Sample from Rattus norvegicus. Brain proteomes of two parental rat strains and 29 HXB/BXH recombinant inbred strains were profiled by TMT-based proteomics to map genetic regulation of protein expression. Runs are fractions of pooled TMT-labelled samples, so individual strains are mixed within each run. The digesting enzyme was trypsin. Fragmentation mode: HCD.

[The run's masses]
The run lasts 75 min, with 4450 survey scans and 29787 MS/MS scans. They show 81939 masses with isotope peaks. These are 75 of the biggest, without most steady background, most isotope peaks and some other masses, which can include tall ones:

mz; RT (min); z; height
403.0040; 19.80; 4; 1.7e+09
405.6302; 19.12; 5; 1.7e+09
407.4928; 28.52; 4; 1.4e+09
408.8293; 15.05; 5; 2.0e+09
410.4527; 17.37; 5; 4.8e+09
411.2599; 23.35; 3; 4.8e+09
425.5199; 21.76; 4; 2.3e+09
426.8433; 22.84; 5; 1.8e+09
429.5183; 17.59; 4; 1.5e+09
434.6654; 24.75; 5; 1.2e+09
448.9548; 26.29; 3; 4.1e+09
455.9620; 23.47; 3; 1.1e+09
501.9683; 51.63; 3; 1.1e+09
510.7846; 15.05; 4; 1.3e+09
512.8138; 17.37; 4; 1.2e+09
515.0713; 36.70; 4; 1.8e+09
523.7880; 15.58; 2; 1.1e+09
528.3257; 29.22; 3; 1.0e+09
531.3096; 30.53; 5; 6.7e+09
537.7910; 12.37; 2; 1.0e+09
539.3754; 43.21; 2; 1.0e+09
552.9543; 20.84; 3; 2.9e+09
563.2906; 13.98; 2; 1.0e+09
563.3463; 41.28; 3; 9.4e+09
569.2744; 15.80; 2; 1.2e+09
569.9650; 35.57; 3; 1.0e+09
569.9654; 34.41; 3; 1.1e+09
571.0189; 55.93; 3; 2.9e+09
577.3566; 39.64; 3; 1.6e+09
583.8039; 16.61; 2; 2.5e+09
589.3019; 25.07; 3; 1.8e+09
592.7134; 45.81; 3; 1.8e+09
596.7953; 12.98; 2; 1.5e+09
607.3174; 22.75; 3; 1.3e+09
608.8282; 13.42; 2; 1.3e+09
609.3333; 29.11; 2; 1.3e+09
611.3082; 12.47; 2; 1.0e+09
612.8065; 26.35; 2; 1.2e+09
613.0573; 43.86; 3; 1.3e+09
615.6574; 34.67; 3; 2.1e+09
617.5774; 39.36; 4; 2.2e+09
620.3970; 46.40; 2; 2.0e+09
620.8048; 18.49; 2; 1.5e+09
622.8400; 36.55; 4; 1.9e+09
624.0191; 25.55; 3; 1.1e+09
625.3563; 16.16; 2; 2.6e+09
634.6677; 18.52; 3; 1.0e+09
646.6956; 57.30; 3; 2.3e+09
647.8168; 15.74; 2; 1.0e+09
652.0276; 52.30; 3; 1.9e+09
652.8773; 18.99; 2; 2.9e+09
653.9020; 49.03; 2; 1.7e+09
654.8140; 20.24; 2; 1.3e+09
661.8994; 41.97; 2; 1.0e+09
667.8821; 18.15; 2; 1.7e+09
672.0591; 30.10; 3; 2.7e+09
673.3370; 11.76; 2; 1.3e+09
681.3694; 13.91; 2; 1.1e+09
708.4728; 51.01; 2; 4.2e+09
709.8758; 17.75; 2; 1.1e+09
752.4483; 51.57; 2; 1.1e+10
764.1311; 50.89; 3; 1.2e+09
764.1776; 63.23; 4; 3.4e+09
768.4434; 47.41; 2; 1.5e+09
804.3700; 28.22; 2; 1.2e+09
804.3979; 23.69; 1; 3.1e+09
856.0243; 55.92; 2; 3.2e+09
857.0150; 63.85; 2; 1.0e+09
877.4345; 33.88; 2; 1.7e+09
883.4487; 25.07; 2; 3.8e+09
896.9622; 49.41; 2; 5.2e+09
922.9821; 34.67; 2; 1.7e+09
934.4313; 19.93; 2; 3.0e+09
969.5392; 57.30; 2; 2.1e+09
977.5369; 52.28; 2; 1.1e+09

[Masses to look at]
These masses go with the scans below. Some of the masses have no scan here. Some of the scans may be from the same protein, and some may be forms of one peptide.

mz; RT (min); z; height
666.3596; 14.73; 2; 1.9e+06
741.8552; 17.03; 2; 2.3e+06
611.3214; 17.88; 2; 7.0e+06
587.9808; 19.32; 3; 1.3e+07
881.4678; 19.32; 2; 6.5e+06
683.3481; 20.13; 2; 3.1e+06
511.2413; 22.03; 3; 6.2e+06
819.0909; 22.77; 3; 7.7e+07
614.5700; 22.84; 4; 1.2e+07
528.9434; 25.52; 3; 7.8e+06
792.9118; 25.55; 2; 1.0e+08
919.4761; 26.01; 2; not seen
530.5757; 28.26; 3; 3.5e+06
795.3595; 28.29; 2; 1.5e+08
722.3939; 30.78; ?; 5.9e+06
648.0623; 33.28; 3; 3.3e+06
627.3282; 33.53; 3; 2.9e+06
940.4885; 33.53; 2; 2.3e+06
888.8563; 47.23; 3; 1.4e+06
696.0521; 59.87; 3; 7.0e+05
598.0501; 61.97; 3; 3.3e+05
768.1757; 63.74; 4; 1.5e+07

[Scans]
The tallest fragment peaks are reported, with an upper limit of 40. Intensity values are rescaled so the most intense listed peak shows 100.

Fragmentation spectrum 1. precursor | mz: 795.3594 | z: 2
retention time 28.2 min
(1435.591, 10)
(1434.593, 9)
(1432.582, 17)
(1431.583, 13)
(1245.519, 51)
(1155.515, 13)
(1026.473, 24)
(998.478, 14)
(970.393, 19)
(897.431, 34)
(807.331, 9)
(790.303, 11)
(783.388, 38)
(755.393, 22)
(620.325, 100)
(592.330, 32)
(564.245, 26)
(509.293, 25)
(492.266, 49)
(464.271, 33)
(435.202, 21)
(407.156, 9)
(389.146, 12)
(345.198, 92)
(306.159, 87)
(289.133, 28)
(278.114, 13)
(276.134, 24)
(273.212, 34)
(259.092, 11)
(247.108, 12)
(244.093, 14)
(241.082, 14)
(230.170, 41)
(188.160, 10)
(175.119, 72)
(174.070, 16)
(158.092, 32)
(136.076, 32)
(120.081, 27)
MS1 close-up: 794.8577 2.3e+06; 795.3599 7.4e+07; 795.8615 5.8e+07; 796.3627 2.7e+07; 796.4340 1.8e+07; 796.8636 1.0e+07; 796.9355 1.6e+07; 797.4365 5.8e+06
Annotation: 120.081 (imm. F) | 136.076 (imm. Y) | 158.092 (y1-NH3+) | 175.119 (y1+) | 230.170 (intact tag) | 241.082 (EE-H2O internal) | 244.093 (NE internal) | 259.092 (EE internal) | 276.134 (FQ internal) | 278.114 (YN internal) | 289.133 (y2-NH3+) | 306.159 (y2+) | 345.198 (b1+) | 389.146 (YNE-H2O internal) | 407.156 (YNE internal) | 435.202 (y3+) | 464.271 (a2+) | 492.266 (b2+) | 564.245 (y4+) | 592.330 (a3+) | 620.325 (b3+) | 755.393 (a4+) | 783.388 (b4+) | 790.303 (y6-NH3+) | 807.331 (y6+) | 897.431 (b5+) | 970.393 (y7+) | 998.478 (a6+) | 1026.473 (b6+) | 1155.515 (b7+) | 1245.519 (y9+)
Peptide call: (tmt)-DFQYNEEEMR - firm

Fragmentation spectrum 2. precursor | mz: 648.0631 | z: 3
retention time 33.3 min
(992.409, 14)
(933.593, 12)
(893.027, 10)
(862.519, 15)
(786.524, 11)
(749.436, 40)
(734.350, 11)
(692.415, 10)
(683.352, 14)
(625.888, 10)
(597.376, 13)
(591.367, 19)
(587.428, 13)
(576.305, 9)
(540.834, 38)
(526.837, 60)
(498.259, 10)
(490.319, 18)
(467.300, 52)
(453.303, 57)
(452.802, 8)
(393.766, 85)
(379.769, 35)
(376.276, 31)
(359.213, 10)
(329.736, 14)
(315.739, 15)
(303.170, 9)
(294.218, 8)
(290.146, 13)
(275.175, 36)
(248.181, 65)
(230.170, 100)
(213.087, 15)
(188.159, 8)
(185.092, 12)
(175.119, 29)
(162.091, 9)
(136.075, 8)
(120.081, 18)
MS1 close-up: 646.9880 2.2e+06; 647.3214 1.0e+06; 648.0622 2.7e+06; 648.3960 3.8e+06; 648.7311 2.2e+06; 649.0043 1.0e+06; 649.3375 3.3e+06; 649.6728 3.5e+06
Annotation: 120.081 (imm. F) | 230.170 (intact tag) | 294.218 (b1++) | 329.736 (b2++) | 376.276 (y1+) | 393.766 (b3++) | 467.300 (b4++) | 490.319 (y2+) | 540.834 (b5++) | 587.428 (b1+) | 591.367 (y3+) | 597.376 (b6++) | 625.888 (b7++) | 692.415 (y4+) | 749.436 (y5+) | 786.524 (b3+) | 862.519 (y6+) | 933.593 (b4+)
Peptide call: (tmt)-K(tmt)AQFFLGTTNK(tmt) - firm

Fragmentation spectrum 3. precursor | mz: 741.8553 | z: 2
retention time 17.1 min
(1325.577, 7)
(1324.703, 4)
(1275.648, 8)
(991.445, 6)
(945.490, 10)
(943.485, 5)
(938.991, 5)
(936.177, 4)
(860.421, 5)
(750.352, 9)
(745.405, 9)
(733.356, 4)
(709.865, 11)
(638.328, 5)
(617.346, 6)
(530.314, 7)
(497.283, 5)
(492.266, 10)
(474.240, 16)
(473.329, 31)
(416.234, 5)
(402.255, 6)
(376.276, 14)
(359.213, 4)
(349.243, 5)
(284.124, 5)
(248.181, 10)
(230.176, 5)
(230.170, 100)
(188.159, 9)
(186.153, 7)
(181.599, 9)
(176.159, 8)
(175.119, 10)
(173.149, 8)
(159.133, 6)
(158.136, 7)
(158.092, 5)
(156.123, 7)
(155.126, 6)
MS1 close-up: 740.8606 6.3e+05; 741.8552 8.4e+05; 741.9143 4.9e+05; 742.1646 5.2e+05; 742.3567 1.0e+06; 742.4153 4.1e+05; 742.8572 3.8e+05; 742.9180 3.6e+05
Annotation: 158.092 (y1-NH3+) | 175.119 (y1+) | 230.170 (intact tag) | 349.243 (a1+) | 492.266 (b2+) | 733.356 (y7+) | 750.352 (b4+) | 991.445 (y9+)
Peptide call: (tmt)-FDEETTNGQGR - good

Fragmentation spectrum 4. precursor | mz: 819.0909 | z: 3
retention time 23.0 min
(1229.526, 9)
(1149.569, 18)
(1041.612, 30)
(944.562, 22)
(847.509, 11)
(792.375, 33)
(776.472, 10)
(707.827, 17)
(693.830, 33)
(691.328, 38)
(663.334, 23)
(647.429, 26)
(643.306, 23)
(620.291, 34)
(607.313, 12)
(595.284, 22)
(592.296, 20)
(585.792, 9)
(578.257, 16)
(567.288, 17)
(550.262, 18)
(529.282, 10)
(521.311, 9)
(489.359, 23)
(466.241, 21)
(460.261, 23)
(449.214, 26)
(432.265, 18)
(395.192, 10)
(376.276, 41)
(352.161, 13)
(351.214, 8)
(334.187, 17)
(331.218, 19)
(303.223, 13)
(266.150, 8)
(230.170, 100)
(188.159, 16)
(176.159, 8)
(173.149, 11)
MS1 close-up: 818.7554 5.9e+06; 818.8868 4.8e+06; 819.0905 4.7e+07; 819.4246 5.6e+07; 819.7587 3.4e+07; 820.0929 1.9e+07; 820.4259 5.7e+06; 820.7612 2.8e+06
Annotation: 230.170 (intact tag) | 266.150 (PPA internal) | 303.223 (a1+) | 331.218 (b1+) | 351.214 (PPR internal) | 376.276 (y1+) | 395.192 (AEPP internal) | 432.265 (a2+) | 460.261 (b2+) | 466.241 (PPRD internal) | 489.359 (y2+) | 521.311 (y8++) | 585.792 (b8++) | 592.296 (a3+) | 595.284 (PPRDE internal) | 620.291 (b3+) | 643.306 (b9++) | 647.429 (y4+) | 663.334 (a4+) | 691.328 (b4+) | 707.827 (b10++) | 776.472 (y5+) | 847.509 (y6+) | 944.562 (y7+) | 1041.612 (y8+)
Peptide call: (tmt)-TEC(cam)AEPPRDEPPAEGTLK(tmt) - firm

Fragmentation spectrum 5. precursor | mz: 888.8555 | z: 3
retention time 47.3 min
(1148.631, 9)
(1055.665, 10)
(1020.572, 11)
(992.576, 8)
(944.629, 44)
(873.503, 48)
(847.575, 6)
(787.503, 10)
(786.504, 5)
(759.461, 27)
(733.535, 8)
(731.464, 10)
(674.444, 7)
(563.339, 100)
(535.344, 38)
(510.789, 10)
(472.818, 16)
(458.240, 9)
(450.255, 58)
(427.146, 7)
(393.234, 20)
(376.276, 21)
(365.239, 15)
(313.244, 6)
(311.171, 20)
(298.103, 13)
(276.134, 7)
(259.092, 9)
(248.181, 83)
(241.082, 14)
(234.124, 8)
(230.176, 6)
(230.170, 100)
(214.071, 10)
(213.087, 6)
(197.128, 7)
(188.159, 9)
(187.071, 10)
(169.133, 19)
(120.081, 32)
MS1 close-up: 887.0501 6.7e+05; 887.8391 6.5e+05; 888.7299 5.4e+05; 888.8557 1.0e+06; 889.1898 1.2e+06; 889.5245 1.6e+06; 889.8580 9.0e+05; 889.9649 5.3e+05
Annotation: 120.081 (imm. F) | 169.133 (PV-CO internal) | 197.128 (PV internal) | 230.170 (intact tag) | 276.134 (FQ internal) | 311.171 (PVN internal) | 365.239 (a1+) | 376.276 (y1+) | 393.234 (b1+) | 450.255 (b2+) | 458.240 (PVNF internal) | 472.818 (y4++) | 535.344 (a3+) | 563.339 (b3+) | 731.464 (a5+) | 733.535 (y2+) | 759.461 (b5+) | 847.575 (y3+) | 873.503 (b6+) | 944.629 (y4+) | 992.576 (a7+) | 1020.572 (b7+) | 1055.665 (y5-NH3+) | 1148.631 (b8+)
Peptide call: (tmt)-YGLPVNFQAM(ox)LLQPNK(tmt)K(tmt) - firm

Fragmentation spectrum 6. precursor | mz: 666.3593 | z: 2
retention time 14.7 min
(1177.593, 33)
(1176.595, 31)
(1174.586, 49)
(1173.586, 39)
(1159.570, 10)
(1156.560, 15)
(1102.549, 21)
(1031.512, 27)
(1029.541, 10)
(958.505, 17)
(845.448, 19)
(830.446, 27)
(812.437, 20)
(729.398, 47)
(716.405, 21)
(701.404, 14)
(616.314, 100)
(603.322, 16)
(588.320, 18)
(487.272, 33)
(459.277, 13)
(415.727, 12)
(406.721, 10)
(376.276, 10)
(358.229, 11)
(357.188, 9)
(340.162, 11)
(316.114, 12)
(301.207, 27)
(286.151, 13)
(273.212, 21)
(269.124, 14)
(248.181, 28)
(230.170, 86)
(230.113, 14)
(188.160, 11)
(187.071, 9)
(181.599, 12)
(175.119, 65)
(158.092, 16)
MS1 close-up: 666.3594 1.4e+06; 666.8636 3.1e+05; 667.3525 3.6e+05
Annotation: 158.092 (y1-NH3+) | 175.119 (y1+) | 187.071 (GE internal) | 230.113 (TQ internal) | 230.170 (intact tag) | 273.212 (a1+) | 286.151 (y2-NH3+) | 301.207 (b1+) | 316.114 (GEE internal) | 357.188 (y3-NH3+) | 358.229 (b2+) | 459.277 (a3+) | 487.272 (b3+) | 588.320 (a4+) | 603.322 (y5+) | 616.314 (b4+) | 701.404 (a5+) | 716.405 (y6+) | 729.398 (b5+) | 812.437 (b6-H2O+) | 830.446 (b6+) | 845.448 (y7+) | 958.505 (b7+) | 1029.541 (b8+) | 1031.512 (y9+)
Peptide call: (tmt)-AGEEITQAQR - firm

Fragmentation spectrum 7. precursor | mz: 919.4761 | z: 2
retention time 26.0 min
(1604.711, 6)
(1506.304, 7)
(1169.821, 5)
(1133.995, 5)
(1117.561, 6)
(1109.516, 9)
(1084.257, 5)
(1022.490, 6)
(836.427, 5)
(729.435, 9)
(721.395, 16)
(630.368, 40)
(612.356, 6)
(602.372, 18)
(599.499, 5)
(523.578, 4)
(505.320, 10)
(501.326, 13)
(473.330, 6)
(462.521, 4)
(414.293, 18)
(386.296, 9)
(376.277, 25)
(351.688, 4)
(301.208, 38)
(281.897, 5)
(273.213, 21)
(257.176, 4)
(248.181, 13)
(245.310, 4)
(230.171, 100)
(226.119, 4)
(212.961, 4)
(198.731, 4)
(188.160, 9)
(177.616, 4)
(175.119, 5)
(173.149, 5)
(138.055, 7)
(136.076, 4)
Annotation: 230.171 (intact tag) | 273.213 (a1+) | 301.208 (b1+) | 376.277 (y1+) | 386.296 (a2+) | 414.293 (b2+) | 473.330 (a3+) | 501.326 (b3+) | 505.320 (y2+) | 602.372 (a4+) | 612.356 (b4-H2O+) | 630.368 (b4+) | 721.395 (y4+) | 729.435 (b5+) | 836.427 (y5+) | 1022.490 (y7+) | 1109.516 (y8+) | 1117.561 (b9+)
Peptide call: (tmt)-ALSEVSGEDSEEK(tmt) - firm

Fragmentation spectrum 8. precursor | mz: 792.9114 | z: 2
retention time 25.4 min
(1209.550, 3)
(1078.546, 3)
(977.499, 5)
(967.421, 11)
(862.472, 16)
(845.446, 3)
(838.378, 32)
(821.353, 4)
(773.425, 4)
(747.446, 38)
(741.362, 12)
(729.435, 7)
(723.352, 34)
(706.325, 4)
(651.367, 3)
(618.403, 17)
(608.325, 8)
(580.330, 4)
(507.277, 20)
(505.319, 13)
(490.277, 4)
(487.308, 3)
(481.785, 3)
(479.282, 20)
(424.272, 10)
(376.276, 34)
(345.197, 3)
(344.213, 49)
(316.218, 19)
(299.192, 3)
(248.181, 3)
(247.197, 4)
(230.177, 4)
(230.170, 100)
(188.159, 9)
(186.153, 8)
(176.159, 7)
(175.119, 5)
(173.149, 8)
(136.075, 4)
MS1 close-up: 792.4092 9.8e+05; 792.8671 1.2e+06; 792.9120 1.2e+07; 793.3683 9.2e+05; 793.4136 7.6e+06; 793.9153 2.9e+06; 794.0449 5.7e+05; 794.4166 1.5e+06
Annotation: 136.075 (imm. Y) | 230.170 (intact tag) | 316.218 (a2+) | 344.213 (b2+) | 376.276 (y1+) | 479.282 (a3+) | 487.308 (y2-H2O+) | 505.319 (y2+) | 507.277 (b3+) | 1078.546 (y7+) | 1209.550 (b9+)
Peptide call: (tmt)-GGYDLESEEK(tmt) - good

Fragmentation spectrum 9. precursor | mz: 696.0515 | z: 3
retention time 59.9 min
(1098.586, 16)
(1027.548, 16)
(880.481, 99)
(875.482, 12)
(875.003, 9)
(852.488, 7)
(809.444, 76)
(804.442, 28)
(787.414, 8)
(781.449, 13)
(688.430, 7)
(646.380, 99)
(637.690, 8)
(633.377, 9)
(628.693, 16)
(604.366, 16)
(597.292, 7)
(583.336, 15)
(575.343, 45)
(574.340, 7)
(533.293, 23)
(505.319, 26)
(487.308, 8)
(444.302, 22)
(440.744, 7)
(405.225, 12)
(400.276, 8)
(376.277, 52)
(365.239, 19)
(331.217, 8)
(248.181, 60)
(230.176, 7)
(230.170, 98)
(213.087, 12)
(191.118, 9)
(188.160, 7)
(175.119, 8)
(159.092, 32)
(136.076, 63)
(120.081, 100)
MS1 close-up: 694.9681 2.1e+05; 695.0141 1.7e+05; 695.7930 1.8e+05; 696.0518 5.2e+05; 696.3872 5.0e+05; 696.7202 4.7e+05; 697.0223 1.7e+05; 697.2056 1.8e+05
Annotation: 120.081 (imm. F) | 136.076 (imm. Y) | 230.170 (intact tag) | 331.217 (b1+) | 376.277 (y1+) | 444.302 (b2+) | 487.308 (y2-H2O+) | 505.319 (y2+) | 575.343 (b3+) | 633.377 (y3+) | 646.380 (b4+) | 781.449 (a5+) | 787.414 (y5-NH3+) | 804.442 (y5+) | 809.444 (b5+) | 852.488 (a6+) | 875.482 (y6+) | 880.481 (b6+) | 1027.548 (b7+) | 1098.586 (b8+)
Peptide call: (tmt)-TLMAYAFALAGNQEK(tmt) - firm

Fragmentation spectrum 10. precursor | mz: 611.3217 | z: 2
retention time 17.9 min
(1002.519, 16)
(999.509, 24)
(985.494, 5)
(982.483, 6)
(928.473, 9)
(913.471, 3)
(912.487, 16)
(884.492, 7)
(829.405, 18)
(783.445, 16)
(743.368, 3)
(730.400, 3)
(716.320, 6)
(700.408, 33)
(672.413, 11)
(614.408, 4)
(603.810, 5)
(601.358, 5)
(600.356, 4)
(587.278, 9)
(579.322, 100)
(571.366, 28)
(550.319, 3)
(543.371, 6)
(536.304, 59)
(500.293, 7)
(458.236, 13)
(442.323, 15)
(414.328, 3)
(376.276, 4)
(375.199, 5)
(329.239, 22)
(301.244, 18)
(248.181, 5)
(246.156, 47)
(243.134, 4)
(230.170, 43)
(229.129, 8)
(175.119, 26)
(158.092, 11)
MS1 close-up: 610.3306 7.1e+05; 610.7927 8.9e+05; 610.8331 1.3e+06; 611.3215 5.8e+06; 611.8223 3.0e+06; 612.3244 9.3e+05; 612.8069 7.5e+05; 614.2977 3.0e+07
Annotation: 158.092 (y1-NH3+) | 175.119 (y1+) | 229.129 (y2-NH3+) | 230.170 (intact tag) | 246.156 (y2+) | 301.244 (a1+) | 329.239 (b1+) | 375.199 (y3+) | 414.328 (a2+) | 442.323 (b2+) | 458.236 (y4-CH4SO+) | 543.371 (a3+) | 571.366 (b3+) | 579.322 (precursor-CH4SO++) | 587.278 (y5-CH4SO+) | 672.413 (a4+) | 700.408 (b4+) | 716.320 (y6-CH4SO+) | 783.445 (b5-CH4SO+) | 829.405 (y7-CH4SO+) | 912.487 (b6-CH4SO+)
Peptide call: (tmt)-VLEEM(ox)EAR - firm

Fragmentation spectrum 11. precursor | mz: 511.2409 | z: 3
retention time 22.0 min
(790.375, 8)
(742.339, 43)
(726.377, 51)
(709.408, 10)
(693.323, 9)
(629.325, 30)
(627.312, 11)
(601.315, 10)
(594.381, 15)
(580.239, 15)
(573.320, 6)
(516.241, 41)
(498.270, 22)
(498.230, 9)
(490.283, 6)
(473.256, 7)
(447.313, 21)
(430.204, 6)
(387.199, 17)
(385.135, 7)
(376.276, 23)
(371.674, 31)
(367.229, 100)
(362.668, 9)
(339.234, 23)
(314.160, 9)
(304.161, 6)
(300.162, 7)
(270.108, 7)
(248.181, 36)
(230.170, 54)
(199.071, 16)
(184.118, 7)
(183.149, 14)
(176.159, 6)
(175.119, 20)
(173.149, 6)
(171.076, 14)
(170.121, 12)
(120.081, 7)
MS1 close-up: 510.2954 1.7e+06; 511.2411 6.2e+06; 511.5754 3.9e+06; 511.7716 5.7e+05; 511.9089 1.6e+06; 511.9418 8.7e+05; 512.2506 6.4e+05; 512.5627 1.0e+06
Annotation: 175.119 (y1+) | 184.118 (b1++) | 230.170 (intact tag) | 304.161 (y2+) | 314.160 (b3++) | 339.234 (a1+) | 362.668 (b4-H2O++) | 367.229 (b1+) | 371.674 (b4++) | 387.199 (y3-CH4SO+) | 498.270 (b2+) | 516.241 (y4-CH4SO+) | 580.239 (y4+) | 627.312 (b3+) | 629.325 (y5-CH4SO+) | 693.323 (y5+) | 726.377 (y6-CH4SO+) | 742.339 (b4+) | 790.375 (y6+)
Peptide call: (tmt)-HMEDPLEM(ox)ER - firm

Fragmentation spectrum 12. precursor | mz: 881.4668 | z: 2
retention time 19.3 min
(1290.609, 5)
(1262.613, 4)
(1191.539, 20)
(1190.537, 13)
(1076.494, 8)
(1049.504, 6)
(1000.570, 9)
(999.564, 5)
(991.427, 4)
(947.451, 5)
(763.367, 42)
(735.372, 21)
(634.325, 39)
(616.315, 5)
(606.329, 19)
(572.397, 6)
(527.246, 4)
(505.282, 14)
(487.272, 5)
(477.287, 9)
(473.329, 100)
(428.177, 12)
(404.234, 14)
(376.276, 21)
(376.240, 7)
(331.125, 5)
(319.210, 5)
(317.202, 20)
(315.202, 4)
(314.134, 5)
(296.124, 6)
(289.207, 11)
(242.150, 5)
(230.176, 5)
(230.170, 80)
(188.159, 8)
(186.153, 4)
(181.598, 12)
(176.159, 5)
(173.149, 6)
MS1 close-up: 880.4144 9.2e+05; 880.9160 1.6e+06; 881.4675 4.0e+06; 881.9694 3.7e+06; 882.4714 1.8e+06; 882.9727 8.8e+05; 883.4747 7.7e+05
Annotation: 230.170 (intact tag) | 289.207 (a1+) | 296.124 (EPS-H2O internal) | 314.134 (EPS internal) | 317.202 (b1+) | 331.125 (SEN internal) | 376.240 (a2+) | 376.276 (y1+) | 404.234 (b2+) | 428.177 (PSEN internal) | 473.329 (y2+) | 477.287 (a3+) | 487.272 (b3-H2O+) | 505.282 (b3+) | 527.246 (PSENV internal) | 572.397 (y3+) | 606.329 (a4+) | 616.315 (b4-H2O+) | 634.325 (b4+) | 735.372 (a5+) | 763.367 (b5+) | 947.451 (b7+) | 999.564 (y7+) | 1076.494 (b8+) | 1190.537 (b9+)
Peptide call: (tmt)-SSTEEPSENVPK(tmt) - firm

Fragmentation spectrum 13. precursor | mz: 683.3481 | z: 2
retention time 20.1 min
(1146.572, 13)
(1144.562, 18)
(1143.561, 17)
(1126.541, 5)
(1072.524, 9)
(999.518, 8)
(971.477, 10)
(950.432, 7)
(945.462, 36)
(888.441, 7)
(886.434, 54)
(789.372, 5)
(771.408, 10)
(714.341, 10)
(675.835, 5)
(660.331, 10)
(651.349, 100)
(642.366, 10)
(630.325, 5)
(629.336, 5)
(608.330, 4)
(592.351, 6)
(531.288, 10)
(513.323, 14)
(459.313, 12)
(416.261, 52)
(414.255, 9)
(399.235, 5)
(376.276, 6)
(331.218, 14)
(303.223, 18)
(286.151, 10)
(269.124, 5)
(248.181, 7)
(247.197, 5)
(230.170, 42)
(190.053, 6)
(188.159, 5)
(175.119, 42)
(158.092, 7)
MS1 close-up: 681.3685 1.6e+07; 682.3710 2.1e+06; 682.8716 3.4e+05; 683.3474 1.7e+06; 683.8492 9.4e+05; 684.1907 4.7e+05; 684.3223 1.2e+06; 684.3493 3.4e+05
Annotation: 158.092 (y1-NH3+) | 175.119 (y1+) | 230.170 (intact tag) | 286.151 (y2-NH3+) | 303.223 (a1+) | 331.218 (b1+) | 399.235 (y3-NH3+) | 414.255 (b2-CH4SO+) | 416.261 (y3+) | 513.323 (b3-CH4SO+) | 531.288 (y4+) | 642.366 (b4-CH4SO+) | 651.349 (precursor-CH4SO++) | 660.331 (y5+) | 771.408 (b5-CH4SO+) | 789.372 (y6+) | 886.434 (b6-CH4SO+) | 888.441 (y7+) | 950.432 (b6+) | 971.477 (y8-CH4SO+) | 999.518 (b7-CH4SO+)
Peptide call: (tmt)-TM(ox)VEEDLQR - firm

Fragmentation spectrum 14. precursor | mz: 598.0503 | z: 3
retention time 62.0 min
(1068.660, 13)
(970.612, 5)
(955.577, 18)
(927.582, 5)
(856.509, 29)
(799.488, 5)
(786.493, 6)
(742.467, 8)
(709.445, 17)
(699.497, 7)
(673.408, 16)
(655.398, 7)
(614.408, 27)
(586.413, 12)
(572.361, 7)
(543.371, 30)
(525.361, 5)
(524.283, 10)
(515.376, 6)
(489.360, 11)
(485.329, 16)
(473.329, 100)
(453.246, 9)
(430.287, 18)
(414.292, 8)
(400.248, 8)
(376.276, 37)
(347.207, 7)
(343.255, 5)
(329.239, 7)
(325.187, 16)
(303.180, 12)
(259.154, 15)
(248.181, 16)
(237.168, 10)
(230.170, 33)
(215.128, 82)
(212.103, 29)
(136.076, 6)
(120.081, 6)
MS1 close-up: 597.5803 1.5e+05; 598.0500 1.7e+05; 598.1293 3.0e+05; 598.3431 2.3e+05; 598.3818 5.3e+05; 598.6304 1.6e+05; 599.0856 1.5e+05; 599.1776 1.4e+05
Annotation: 136.076 (imm. Y) | 230.170 (intact tag) | 376.276 (y1+) | 489.360 (y2+) | 572.361 (b3+) | 655.398 (b4-H2O+) | 673.408 (b4+) | 709.445 (y4+) | 786.493 (b5+) | 970.612 (b7+)
Peptide call: (tmt)-TLQTIALLGYLK(tmt) - firm

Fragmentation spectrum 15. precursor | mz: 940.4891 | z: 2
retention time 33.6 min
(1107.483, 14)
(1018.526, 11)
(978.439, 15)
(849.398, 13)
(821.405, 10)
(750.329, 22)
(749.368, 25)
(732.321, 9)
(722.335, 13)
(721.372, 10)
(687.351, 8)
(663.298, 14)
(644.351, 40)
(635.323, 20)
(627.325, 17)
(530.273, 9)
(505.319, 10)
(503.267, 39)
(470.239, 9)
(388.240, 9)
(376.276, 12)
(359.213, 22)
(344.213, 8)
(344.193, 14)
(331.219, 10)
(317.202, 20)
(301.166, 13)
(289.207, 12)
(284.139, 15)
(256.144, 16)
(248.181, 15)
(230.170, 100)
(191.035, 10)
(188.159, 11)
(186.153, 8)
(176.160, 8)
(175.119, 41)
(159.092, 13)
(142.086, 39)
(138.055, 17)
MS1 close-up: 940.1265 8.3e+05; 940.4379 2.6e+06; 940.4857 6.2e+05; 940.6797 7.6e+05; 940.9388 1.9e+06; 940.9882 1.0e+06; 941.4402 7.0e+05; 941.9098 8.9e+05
Annotation: 230.170 (intact tag) | 331.219 (a1+) | 359.213 (b1+) | 376.276 (y1+) | 505.319 (y2+) | 635.323 (b3+) | 721.372 (a4+) | 749.368 (b4+) | 1018.526 (y7+)
Peptide call: (tmt)-EFENLPGETEEK(tmt) - firm

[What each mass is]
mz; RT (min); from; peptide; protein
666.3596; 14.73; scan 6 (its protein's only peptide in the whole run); (tmt)-AGEEITQAQR; Ncf1 (rests on one peptide)
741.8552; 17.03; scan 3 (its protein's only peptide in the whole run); (tmt)-FDEETTNGQGR; Tmod2 (rests on one peptide)
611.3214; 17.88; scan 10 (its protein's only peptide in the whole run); (tmt)-VLEEM(ox)EAR; Lin7a (or a close relative) (rests on one peptide)
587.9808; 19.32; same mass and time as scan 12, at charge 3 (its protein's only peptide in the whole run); (tmt)-SSTEEPSENVPK(tmt); Chm (rests on one peptide)
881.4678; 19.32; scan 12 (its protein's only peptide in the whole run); (tmt)-SSTEEPSENVPK(tmt); Chm (rests on one peptide)
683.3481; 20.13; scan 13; (tmt)-TM(ox)VEEDLQR; Golga3
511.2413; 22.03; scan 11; (tmt)-HMEDPLEM(ox)ER; Cygb
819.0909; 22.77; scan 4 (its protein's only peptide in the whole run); (tmt)-TEC(cam)AEPPRDEPPAEGTLK(tmt); Ppp5c (rests on one peptide)
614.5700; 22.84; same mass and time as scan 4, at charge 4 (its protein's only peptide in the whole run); (tmt)-TEC(cam)AEPPRDEPPAEGTLK(tmt); Ppp5c (rests on one peptide)
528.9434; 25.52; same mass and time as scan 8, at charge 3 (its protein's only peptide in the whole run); (tmt)-GGYDLESEEK(tmt); Hbegf (rests on one peptide)
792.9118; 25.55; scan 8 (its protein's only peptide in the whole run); (tmt)-GGYDLESEEK(tmt); Hbegf (rests on one peptide)
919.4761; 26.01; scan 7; (tmt)-ALSEVSGEDSEEK(tmt); Lrrc8c
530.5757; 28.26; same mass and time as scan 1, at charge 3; (tmt)-DFQYNEEEMR; Atp6v1c1
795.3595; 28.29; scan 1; (tmt)-DFQYNEEEMR; Atp6v1c1
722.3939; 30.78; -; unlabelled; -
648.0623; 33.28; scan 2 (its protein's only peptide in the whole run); (tmt)-K(tmt)AQFFLGTTNK(tmt); Armc1 (rests on one peptide)
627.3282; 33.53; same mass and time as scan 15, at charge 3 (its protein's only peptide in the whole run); (tmt)-EFENLPGETEEK(tmt); Ttbk2 (rests on one peptide)
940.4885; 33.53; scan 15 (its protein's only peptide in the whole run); (tmt)-EFENLPGETEEK(tmt); Ttbk2 (rests on one peptide)
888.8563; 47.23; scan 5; (tmt)-YGLPVNFQAM(ox)LLQPNK(tmt)K(tmt); Atp6v1c1
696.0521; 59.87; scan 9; (tmt)-TLMAYAFALAGNQEK(tmt); Mug1
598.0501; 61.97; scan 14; (tmt)-TLQTIALLGYLK(tmt); a variant or close relative of Smarca5
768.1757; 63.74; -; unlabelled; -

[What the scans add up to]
- Scans 1 and 5: 2 peptides of V-type proton ATPase subunit C 1 (Atp6v1c1, Q5FVI6). These scans cover residues 250-259 and 310-326 of its 382 residues.